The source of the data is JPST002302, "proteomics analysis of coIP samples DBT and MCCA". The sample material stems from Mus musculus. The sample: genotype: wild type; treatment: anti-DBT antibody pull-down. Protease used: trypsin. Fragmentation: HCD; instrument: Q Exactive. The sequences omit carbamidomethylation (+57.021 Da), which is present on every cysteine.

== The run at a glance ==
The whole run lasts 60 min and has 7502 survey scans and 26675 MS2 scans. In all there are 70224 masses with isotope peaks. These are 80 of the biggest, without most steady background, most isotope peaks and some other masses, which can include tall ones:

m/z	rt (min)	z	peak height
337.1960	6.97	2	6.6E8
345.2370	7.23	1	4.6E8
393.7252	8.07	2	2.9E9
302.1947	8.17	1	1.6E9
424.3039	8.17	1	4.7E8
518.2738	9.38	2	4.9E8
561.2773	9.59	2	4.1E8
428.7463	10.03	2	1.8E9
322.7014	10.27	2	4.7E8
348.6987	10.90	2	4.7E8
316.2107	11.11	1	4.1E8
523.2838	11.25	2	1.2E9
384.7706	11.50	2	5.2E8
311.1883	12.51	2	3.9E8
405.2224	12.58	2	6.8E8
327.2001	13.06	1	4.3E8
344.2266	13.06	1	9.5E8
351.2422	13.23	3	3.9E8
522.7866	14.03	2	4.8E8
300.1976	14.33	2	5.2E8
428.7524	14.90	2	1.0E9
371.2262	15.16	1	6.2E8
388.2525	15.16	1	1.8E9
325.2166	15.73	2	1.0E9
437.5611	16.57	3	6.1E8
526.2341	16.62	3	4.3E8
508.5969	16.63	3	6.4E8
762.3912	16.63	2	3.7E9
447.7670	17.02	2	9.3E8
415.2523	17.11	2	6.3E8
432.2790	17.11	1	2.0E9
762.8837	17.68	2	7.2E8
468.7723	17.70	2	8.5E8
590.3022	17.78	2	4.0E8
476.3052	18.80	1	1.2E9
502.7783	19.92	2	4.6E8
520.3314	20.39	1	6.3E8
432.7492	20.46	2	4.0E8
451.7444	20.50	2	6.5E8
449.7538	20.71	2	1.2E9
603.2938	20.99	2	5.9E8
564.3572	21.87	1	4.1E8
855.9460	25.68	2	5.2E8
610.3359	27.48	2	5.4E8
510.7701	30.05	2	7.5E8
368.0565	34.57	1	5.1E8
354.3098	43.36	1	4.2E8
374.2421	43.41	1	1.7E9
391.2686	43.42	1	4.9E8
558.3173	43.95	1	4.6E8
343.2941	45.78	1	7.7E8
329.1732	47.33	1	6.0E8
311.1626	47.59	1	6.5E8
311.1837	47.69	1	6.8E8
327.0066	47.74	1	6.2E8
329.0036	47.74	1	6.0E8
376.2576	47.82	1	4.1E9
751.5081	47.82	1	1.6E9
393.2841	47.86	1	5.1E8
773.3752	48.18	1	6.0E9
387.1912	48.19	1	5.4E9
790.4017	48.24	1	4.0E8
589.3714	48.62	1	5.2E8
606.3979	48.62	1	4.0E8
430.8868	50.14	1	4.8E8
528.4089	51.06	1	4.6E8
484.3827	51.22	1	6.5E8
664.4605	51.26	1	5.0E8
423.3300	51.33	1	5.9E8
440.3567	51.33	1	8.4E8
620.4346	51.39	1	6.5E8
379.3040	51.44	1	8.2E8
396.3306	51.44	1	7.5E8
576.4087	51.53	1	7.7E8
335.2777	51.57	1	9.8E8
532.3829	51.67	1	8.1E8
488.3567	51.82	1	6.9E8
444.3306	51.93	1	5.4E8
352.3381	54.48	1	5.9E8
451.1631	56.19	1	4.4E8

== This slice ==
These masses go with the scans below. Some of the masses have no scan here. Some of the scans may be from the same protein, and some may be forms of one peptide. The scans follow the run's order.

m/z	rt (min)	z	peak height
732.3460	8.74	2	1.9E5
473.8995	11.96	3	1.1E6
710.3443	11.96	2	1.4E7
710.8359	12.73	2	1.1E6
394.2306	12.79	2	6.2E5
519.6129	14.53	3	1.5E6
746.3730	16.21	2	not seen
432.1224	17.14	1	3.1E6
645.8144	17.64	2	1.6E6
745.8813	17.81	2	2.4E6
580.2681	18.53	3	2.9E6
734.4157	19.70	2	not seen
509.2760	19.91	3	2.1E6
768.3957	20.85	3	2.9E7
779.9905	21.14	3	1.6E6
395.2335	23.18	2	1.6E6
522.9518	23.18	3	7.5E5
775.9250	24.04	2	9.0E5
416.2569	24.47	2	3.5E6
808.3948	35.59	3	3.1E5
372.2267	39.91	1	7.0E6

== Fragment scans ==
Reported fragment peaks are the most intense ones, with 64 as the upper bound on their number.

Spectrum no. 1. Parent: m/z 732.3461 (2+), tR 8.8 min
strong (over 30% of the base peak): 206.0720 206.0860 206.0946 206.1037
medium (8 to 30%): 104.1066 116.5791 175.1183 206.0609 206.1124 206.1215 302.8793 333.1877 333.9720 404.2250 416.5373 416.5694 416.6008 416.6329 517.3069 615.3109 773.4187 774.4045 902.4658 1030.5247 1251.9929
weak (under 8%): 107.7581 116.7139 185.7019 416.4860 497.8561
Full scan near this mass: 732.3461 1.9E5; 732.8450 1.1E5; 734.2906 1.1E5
What it could be: {"ASM(+15.99)QQQQ(+0.98)QLASAR": 0.45, "ASM(+15.99)QQQQQ(+0.98)LASAR": 0.40, "ASM(+15.99)QQQ(+0.98)QQLASAR": 0.15}
These differ only in where the modification sits.
Protein: Chromatin target of PRMT1 protein (Chtop, Q9CY57)
Peak annotations under the best match: y1 175.1183 | y3 333.1877 | y4 404.2250 | y5 517.3069 | y7 774.4045 | y8 902.4658 | y9 1030.5247

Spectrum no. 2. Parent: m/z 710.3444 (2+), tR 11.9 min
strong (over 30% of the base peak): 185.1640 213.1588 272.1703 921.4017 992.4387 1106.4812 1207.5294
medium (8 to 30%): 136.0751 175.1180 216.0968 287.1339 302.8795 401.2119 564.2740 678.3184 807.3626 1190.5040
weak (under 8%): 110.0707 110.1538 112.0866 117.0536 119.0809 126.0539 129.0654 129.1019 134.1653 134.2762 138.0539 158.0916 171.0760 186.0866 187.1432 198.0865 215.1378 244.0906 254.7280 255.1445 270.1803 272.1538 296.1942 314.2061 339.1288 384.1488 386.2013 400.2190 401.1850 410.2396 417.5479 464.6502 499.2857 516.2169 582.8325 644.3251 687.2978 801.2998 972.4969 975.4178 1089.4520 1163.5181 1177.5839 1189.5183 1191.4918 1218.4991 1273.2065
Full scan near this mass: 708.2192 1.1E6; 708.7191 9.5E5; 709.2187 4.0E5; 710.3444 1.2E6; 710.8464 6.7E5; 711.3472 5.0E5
What it could be: {"VITNANENYEPR": 0.99}
Protein: Complement C1q subcomponent subunit B (C1qb, P14106)
Peak annotations: y1 175.1180 | y2 272.1703 | y3 401.2119 | y4 564.2740 | y5 678.3184 | y6 807.3626 | y7 921.4017 | y8 992.4387 | y9 1106.4812 | y10 1207.5294 | b2 213.1588 | b3 314.2061 | b5 499.2857 | y1-NH3 158.0916 | y2-NH3 255.1445 | y8-NH3 975.4178 | y9-NH3 1089.4520 | y10-H2O 1189.5183 | y10-NH3 1190.5040 | b3-H2O 296.1942 | b4-H2O 410.2396 | a2 185.1640 | NA internal 186.0866 | IT-CO internal 187.1432 | TN-H2O internal 198.0865 | IT internal 215.1378 | TN internal 216.0968 | NE internal 244.0906 | TNA internal 287.1339 | ITNA internal 400.2190 | imm. R-NH3 112.0866 | imm. Y 136.0751

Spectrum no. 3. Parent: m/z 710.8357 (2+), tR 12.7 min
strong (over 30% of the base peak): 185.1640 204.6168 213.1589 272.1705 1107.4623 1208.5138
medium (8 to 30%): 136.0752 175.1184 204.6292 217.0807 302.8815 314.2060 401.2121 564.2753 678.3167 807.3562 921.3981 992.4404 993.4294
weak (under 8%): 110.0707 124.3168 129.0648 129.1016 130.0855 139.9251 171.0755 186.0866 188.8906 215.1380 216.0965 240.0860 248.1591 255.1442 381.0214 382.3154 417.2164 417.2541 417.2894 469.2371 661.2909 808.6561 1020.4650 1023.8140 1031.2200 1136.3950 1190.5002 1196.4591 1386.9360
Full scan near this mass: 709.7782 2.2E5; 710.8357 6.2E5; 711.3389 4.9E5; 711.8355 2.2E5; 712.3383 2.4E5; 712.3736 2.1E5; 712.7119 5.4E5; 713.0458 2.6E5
Relative to scan 2, this peptide measures about 0.98 Da heavier. The peaks in common include scan 2's y1, y2, y3, y4, y5, y6, y7 and y8. Shifted by that mass: scan 2's y9 to 1107.4623, y10 to 1208.5138.
What it could be: {"VITN(+0.98)ANENYEPR": 0.98}
Protein: Complement C1q subcomponent subunit B (C1qb, P14106)
Peak annotations: y1 175.1184 | y2 272.1705 | y3 401.2121 | y4 564.2753 | y5 678.3167 | y6 807.3562 | y7 921.3981 | y8 992.4404 | y9 1107.4623 | y10 1208.5138 | b2 213.1589 | b3 314.2060 | b9 1020.4650 | y2-NH3 255.1442 | y5-NH3 661.2909 | y10-H2O 1190.5002 | a2 185.1640 | AN internal 186.0866 | IT internal 215.1380 | TN(+0.98) internal 217.0807 | imm. Y 136.0752

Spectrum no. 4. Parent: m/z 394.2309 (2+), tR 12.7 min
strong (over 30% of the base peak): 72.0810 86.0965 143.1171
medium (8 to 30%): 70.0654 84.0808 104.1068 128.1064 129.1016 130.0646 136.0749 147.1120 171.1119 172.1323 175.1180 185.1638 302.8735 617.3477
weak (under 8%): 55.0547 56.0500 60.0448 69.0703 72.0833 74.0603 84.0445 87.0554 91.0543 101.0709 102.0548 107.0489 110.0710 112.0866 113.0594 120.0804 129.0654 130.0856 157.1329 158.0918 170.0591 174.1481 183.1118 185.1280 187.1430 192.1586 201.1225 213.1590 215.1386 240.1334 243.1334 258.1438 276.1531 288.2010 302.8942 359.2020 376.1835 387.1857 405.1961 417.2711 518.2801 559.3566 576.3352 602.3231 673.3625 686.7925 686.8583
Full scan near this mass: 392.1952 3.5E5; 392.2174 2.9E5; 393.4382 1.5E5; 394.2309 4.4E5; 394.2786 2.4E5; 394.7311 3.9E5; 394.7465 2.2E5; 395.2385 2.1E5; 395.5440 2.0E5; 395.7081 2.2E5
What it could be: {"GLVIEEK": 0.95}
Protein: Phosphopantothenate--cysteine ligase (Ppcs, Q8VDG5)
Peak annotations: y1 147.1120 | y2 276.1531 | y3 405.1961 | y4 518.2801 | y5 617.3477 | b2 171.1119 | y1-H2O 129.1016 | y1-NH3 130.0856 | y2-H2O 258.1438 | y3-H2O 387.1857 | a2 143.1171 | LV-CO internal 185.1638 | LV internal 213.1590 | IE-CO internal 215.1386 | IE internal 243.1334 | imm. V 72.0810 | imm. E-H2O 84.0445 | imm. K-NH3 84.0808 | imm. L/I 86.0965 | imm. E 102.0548

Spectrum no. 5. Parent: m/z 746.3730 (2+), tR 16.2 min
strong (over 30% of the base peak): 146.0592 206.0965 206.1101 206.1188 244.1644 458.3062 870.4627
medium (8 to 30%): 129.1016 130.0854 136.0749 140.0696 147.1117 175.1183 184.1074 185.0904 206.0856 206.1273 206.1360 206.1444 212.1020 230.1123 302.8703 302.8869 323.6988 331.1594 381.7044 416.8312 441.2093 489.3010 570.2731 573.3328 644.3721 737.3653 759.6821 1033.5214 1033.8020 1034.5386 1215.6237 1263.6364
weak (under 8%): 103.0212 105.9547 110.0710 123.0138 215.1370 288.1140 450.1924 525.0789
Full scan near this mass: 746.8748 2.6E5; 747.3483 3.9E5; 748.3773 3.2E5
What it could be: {"QTTQYPEAN(+0.98)ALVR": 0.99}
Protein: Complement C1q subcomponent subunit C (C1qc, Q02105)
Peak annotations: y1 175.1183 | y4 458.3062 | y5 573.3328 | y6 644.3721 | y8 870.4627 | y9 1033.5214 | b2 230.1123 | b3 331.1594 | b2-H2O 212.1020 | b4-H2O 441.2093 | p-H2O++ 737.3653 | imm. Y 136.0749

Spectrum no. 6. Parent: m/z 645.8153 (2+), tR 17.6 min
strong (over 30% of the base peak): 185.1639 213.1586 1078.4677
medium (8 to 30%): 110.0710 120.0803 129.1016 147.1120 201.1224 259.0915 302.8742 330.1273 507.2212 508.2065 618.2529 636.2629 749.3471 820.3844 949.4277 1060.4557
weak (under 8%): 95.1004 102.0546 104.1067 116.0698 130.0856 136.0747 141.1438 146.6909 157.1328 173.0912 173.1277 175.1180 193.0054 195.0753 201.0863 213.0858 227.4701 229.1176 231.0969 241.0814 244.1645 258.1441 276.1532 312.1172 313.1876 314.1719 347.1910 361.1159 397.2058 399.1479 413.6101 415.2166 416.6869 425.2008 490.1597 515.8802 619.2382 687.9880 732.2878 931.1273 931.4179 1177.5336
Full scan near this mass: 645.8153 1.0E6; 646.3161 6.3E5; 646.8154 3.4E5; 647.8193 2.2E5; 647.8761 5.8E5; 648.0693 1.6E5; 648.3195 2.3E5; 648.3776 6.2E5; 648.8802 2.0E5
What it could be: {"LVEEAIQ(+0.98)CAEK": 0.99}
Protein: Enoyl-CoA hydratase, mitochondrial (Echs1, Q8BH95)
Peak annotations: y1 147.1120 | y2 276.1532 | y3 347.1910 | y4 507.2212 | y5 636.2629 | y6 749.3471 | y7 820.3844 | y8 949.4277 | y9 1078.4677 | y10 1177.5336 | b2 213.1586 | y1-H2O 129.1016 | y1-NH3 130.0856 | y2-H2O 258.1441 | y5-H2O 618.2529 | y5-NH3 619.2382 | y8-H2O 931.4179 | y9-H2O 1060.4557 | a2 185.1639 | EA-CO internal 173.0912 | EA internal 201.0863 | VE-CO internal 201.1224 | VE internal 229.1176 | EE-CO internal 231.0969 | EE-H2O internal 241.0814 | EE internal 259.0915 | EEA-H2O internal 312.1172 | EAI internal 314.1719 | EEA internal 330.1273 | Q(+0.98)CA internal 361.1159 | Q(+0.98)CAE internal 490.1597 | imm. E 102.0546

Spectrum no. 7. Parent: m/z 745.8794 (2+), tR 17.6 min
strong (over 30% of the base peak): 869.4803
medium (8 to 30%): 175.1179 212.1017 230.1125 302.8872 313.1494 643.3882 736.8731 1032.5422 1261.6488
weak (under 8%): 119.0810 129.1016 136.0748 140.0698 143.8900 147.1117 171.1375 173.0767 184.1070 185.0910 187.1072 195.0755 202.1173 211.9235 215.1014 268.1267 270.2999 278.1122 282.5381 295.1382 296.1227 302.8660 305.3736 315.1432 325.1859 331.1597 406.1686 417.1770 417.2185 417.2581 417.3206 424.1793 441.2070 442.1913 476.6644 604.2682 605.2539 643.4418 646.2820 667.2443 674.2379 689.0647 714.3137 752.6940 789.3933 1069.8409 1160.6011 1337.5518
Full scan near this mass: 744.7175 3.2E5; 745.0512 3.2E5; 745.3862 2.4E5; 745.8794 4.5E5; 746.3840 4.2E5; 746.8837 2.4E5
Compared with scan 5, the neutral mass is about 0.99 Da lighter. Shared peaks include that scan's b2, b3 and y1. Moved by the same mass: that scan's y6 to 643.3882, y8 to 869.4803, y9 to 1032.5422.
What it could be: {"QTTQYPEANALVR": 0.99}
Protein: Complement C1q subcomponent subunit C (C1qc, Q02105)
Peak annotations: y1 175.1179 | y6 643.3882 | y8 869.4803 | y9 1032.5422 | y10 1160.6011 | y11 1261.6488 | b2 230.1125 | b3 331.1597 | b2-H2O 212.1017 | b3-H2O 313.1494 | b4-H2O 441.2070 | b4-NH3 442.1913 | b5-H2O 604.2682 | b5-NH3 605.2539 | a2 202.1173 | p-H2O++ 736.8731 | imm. Y 136.0748

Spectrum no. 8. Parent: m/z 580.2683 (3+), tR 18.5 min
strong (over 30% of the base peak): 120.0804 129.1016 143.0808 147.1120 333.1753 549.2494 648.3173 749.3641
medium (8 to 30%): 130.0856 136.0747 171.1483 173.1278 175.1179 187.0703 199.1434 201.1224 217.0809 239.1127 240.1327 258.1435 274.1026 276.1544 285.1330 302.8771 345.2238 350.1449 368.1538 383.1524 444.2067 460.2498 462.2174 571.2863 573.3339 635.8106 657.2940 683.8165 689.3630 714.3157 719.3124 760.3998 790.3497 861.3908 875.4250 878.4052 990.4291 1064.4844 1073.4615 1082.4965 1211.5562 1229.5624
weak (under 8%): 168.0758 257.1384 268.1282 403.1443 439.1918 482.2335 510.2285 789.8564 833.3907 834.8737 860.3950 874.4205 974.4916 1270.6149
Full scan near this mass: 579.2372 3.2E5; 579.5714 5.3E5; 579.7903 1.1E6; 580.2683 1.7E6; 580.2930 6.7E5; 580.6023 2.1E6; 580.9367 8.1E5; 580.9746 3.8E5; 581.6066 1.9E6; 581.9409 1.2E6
What it could be: {"AAETHFGFETVSEGEK": 0.99}
Protein: 2-methoxy-6-polyprenyl-1,4-benzoquinol methylase, mitochondrial (Coq5, Q9CXI0)
Peak annotations: y1 147.1120 | y2 276.1544 | y3 333.1753 | y4 462.2174 | y5 549.2494 | y6 648.3173 | y7 749.3641 | y8 878.4052 | y10 1082.4965 | y11 1229.5624 | y12++ 683.8165 | b2 143.0808 | b5 510.2285 | b6 657.2940 | b7 714.3157 | b8 861.3908 | b9 990.4291 | y1-H2O 129.1016 | y1-NH3 130.0856 | y2-H2O 258.1435 | y4-H2O 444.2067 | y8-H2O 860.3950 | y10-H2O 1064.4844 | y11-H2O 1211.5562 | y14-H2O++ 789.8564 | y14-NH3++ 790.3497 | b10-H2O 1073.4615 | a5 482.2335 | a8 833.3907 | TV-CO internal 173.1278 | EG internal 187.0703 | TV internal 201.1224 | SE internal 217.0809 | TH internal 239.1127 | HF-CO internal 257.1384 | SEG internal 274.1026 | HF internal 285.1330 | ETH-H2O internal 350.1449 | ETH internal 368.1538 | SEGE internal 403.1443 | AETH internal 439.1918 | imm. F 120.0804

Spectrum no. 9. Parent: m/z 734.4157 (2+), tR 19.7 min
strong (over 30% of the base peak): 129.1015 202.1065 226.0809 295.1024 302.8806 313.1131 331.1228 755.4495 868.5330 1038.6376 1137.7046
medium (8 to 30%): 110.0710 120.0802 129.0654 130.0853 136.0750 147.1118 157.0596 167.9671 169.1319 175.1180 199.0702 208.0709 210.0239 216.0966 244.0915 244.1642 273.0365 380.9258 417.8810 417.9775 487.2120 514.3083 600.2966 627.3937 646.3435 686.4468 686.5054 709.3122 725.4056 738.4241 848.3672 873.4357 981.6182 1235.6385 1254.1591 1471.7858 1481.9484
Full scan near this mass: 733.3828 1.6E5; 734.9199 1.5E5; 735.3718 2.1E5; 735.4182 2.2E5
What it could be: {"(+42.01)-NSSVGLIQLNRPK": 0.90}
Protein: Enoyl-CoA hydratase, mitochondrial (Echs1, Q8BH95)
Peak annotations: y1 147.1118 | y2 244.1642 | y4 514.3083 | y5 627.3937 | y6 755.4495 | y7 868.5330 | y8 981.6182 | y9 1038.6376 | y10 1137.7046 | b1 157.0596 | b2 244.0915 | b3 331.1228 | b5 487.2120 | b6 600.2966 | y1-H2O 129.1015 | y1-NH3 130.0853 | y6-NH3 738.4241 | b2-H2O 226.0809 | b3-H2O 313.1131 | a1 129.0654 | a2 216.0966 | p-H2O++ 725.4056

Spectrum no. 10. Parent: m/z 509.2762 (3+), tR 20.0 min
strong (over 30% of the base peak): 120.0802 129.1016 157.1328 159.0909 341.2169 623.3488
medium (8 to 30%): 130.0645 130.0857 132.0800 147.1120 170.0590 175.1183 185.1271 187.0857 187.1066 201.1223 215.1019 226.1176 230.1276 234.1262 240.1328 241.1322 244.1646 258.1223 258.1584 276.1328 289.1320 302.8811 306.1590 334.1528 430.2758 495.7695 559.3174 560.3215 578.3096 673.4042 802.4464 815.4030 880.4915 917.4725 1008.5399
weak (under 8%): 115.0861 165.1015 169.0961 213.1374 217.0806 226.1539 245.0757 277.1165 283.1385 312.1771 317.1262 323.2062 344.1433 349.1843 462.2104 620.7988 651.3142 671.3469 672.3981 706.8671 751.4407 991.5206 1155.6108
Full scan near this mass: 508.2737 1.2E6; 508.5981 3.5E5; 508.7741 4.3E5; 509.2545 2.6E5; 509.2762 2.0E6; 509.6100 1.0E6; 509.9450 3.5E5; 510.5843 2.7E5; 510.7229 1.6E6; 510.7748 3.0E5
What it could be: {"LAWFQQ(+0.98)KPGQPPK": 0.95}
Peak annotations: y1 147.1120 | y2 244.1646 | y3 341.2169 | y6 623.3488 | y6++ 312.1771 | y7 751.4407 | y8 880.4915 | y9 1008.5399 | y10 1155.6108 | y10++ 578.3096 | y11++ 671.3469 | y12++ 706.8671 | b2 185.1271 | y1-H2O 129.1016 | y1-NH3 130.0857 | y2-H2O 226.1539 | y3-H2O 323.2062 | y9-NH3 991.5206 | a2 157.1328 | QP internal 226.1176 | AW-CO internal 230.1276 | AW internal 258.1223 | FQ internal 276.1328 | PGQ internal 283.1385 | WF-CO internal 306.1590 | WF internal 334.1528 | WFQ internal 462.2104 | imm. F 120.0802 | imm. W 159.0909

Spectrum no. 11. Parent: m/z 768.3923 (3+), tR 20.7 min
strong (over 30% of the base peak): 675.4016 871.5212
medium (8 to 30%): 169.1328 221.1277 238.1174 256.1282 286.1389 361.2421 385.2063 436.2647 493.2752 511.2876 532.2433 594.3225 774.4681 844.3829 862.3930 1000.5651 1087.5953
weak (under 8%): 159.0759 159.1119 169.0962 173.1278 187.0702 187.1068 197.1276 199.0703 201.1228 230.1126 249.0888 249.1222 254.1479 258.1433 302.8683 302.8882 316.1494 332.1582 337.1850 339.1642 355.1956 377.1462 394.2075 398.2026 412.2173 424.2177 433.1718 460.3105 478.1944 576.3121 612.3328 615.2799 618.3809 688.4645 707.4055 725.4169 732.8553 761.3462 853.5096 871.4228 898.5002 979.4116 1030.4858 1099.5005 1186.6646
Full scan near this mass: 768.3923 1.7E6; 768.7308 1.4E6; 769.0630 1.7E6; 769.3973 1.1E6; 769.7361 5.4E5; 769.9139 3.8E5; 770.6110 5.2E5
What it could be: {"ADVVM(+15.99)TQTPASVSEPVGGTVTIK": 0.75}
Peak annotations: y3 361.2421 | y4 460.3105 | y6 618.3809 | y7 675.4016 | y8 774.4681 | y9 871.5212 | y9++ 436.2647 | y10 1000.5651 | y11 1087.5953 | y12 1186.6646 | b2 187.0702 | b3 286.1389 | b4 385.2063 | b5 532.2433 | b7 761.3462 | b8 862.3930 | b10 1030.4858 | y9-H2O 853.5096 | b6-H2O 615.2799 | b8-H2O 844.3829 | b11-H2O 1099.5005 | a2 159.0759 | a3 258.1433 | SV-CO internal 159.1119 | PA internal 169.0962 | PV-CO internal 169.1328 | TV-CO internal 173.1278 | SV internal 187.1068 | PV internal 197.1276 | TV internal 201.1228 | TQ internal 230.1126 | PAS-H2O internal 238.1174 | M(+15.99)T internal 249.0888 | PVG internal 254.1479 | PAS internal 256.1282 | VSE internal 316.1494 | PASV internal 355.1956 | M(+15.99)TQ internal 377.1462 | QTPA internal 398.2026 | PVGGT internal 412.2173 | M(+15.99)TQT internal 478.1944 | PVGGTV internal 511.2876

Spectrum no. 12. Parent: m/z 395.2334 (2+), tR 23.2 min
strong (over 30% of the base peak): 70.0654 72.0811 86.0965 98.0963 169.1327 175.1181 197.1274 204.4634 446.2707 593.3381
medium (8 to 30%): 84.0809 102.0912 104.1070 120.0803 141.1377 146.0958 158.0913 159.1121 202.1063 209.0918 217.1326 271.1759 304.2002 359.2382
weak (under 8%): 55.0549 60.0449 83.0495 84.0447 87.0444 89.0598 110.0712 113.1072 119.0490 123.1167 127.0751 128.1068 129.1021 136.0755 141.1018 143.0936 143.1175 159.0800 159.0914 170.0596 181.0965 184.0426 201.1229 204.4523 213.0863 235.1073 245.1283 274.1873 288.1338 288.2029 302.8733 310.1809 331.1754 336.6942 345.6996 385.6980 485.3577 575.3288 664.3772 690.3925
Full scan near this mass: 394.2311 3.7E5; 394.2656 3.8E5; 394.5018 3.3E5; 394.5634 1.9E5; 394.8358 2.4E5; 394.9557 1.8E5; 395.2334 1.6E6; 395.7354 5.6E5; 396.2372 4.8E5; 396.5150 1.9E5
What it could be: {"(+26.02)-VAFSALR": 0.75}
Protein: Complement C1q subcomponent subunit B (C1qb, P14106) (or a close relative), if the peptide is right
Peak annotations: y1 175.1181 | y2 288.2029 | y3 359.2382 | y4 446.2707 | y5 593.3381 | y6 664.3772 | b2 197.1274 | y1-NH3 158.0913 | y2-NH3 271.1759 | y5-H2O 575.3288 | a1 98.0963 | a2 169.1327 | FS internal 235.1073 | imm. S 60.0449 | imm. V 72.0811 | imm. L/I 86.0965 | imm. F 120.0803

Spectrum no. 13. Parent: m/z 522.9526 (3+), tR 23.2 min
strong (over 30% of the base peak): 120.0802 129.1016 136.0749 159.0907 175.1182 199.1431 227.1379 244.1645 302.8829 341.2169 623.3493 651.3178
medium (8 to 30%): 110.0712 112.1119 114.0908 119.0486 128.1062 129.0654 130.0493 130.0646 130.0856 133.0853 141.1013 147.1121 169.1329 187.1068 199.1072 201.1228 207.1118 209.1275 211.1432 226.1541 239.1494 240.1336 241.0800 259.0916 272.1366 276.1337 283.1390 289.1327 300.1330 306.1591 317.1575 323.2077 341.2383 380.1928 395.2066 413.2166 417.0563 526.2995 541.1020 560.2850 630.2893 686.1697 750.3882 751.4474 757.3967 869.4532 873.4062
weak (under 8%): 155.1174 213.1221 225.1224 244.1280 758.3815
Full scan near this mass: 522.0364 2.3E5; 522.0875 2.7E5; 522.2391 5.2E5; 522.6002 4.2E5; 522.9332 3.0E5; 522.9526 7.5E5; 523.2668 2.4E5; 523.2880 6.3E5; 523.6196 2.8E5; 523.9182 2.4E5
Against scan 10, the neutral mass is about 41.03 Da heavier. Recurring here: scan 10's y1, y2, y3, y6 and y7.
What it could be: {"(+42.01)-LAWFQQKPGQPPK": 0.80}
Peak annotations: y1 147.1121 | y2 244.1645 | y3 341.2169 | y5 526.2995 | y6 623.3493 | y7 751.4474 | b2 227.1379 | b3 413.2166 | b4 560.2850 | y1-H2O 129.1016 | y1-NH3 130.0856 | y2-H2O 226.1541 | y3-H2O 323.2077 | b2-H2O 209.1275 | b3-H2O 395.2066 | a1 128.1062 | a2 199.1431 | PGQ internal 283.1390 | PGQP internal 380.1928 | imm. F 120.0802 | imm. W 159.0907

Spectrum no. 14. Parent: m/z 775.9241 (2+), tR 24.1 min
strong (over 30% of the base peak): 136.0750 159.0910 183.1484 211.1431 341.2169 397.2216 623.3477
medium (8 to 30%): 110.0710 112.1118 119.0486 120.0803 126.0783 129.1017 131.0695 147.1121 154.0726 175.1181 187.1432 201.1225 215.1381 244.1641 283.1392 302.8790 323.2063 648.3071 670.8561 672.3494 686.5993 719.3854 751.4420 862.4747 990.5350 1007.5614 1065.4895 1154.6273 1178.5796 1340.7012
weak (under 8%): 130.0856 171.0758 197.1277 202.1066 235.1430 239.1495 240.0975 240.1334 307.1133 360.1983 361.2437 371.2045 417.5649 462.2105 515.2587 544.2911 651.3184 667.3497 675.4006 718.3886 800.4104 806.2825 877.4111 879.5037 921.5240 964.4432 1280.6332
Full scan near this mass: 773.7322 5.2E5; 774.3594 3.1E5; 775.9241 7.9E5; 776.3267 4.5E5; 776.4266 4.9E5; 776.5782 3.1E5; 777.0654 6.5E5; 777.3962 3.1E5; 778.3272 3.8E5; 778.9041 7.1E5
Against scan 10, this peptide measures about 25.03 Da heavier. Recurring here: that scan's y1, y2, y3, y6 and y7.
What it could be: {"(+26.02)-LAWFQQKPGQPPK": 0.80}
Peak annotations: y1 147.1121 | y2 244.1641 | y3 341.2169 | y6 623.3477 | y7 751.4420 | y8 879.5037 | y9 1007.5614 | y10 1154.6273 | y11 1340.7012 | y11++ 670.8561 | b2 211.1431 | b3 397.2216 | b4 544.2911 | b5 672.3494 | b6 800.4104 | y1-H2O 129.1017 | y1-NH3 130.0856 | y3-H2O 323.2063 | y8-NH3 862.4747 | y9-NH3 990.5350 | a1 112.1118 | a2 183.1484 | PGQ internal 283.1392 | WFQ internal 462.2105 | imm. F 120.0803 | imm. W 159.0910

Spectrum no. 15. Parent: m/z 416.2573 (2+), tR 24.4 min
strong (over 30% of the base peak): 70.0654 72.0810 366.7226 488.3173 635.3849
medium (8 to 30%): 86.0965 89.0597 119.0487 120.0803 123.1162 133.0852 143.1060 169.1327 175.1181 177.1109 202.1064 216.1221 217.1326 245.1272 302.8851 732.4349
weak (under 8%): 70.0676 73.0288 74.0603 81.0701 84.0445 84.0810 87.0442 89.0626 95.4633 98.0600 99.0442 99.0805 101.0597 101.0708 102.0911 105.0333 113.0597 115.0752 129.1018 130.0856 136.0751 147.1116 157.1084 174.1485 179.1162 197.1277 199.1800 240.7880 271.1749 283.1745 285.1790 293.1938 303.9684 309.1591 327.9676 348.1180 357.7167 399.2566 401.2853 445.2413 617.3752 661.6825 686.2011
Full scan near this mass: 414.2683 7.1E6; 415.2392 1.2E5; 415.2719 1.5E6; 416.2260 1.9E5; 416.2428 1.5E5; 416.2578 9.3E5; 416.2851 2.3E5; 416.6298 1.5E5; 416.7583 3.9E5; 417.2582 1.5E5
What it could be: {"VPFSLLR": 0.99}
Protein: Heat shock protein beta-1 (Hspb1, P14602)
Peak annotations: y1 175.1181 | y3 401.2853 | y4 488.3173 | y5 635.3849 | y6 732.4349 | y6++ 366.7226 | b2 197.1277 | y1-H2O 157.1084 | y2-NH3 271.1749 | y5-H2O 617.3752 | y6-H2O++ 357.7167 | b2-H2O 179.1162 | a2 169.1327 | PF-CO internal 217.1326 | PF internal 245.1272 | PFSL internal 445.2413 | imm. P 70.0654 | imm. V 72.0810 | imm. L/I 86.0965 | imm. F 120.0803

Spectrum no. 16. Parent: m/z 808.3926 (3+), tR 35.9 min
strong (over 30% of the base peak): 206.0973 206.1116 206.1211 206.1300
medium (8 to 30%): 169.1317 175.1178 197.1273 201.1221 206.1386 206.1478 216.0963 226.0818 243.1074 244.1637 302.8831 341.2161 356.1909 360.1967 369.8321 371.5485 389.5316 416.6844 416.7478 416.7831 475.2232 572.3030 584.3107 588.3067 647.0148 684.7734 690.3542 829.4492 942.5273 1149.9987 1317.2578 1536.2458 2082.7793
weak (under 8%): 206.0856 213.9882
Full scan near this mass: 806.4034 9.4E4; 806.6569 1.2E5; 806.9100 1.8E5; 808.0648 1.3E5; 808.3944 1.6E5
What it could be: unassigned

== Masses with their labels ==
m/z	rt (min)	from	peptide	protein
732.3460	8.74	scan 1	ASM(+15.99)QQQQ(+0.98)QLASAR (site uncertain)	Chtop
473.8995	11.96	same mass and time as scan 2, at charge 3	VITNANENYEPR	C1qb
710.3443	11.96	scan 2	VITNANENYEPR	C1qb
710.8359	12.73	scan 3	VITN(+0.98)ANENYEPR	C1qb
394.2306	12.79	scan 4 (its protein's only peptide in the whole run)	GLVIEEK	Ppcs (rests on one peptide)
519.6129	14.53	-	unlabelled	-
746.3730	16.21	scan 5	QTTQYPEAN(+0.98)ALVR	C1qc
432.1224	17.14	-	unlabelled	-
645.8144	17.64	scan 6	LVEEAIQ(+0.98)CAEK	Echs1
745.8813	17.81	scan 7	QTTQYPEANALVR	C1qc
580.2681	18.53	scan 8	AAETHFGFETVSEGEK	Coq5
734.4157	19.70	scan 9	(+42.01)-NSSVGLIQLNRPK	Echs1
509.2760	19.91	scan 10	LAWFQQ(+0.98)KPGQPPK	-
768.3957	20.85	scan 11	ADVVM(+15.99)TQTPASVSEPVGGTVTIK (uncertain)	-
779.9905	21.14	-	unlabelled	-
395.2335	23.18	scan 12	(+26.02)-VAFSALR (uncertain)	C1qb (or a close relative), if the peptide is right
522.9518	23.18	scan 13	(+42.01)-LAWFQQKPGQPPK (uncertain)	-
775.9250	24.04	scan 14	(+26.02)-LAWFQQKPGQPPK (uncertain)	-
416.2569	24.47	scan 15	VPFSLLR	Hspb1
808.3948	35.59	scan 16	unlabelled	-
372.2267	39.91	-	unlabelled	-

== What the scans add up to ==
- Scans 6 and 9: 2 peptides of Enoyl-CoA hydratase, mitochondrial (Echs1, Q8BH95). These scans cover residues 44-56 and 218-228 of its 290 residues.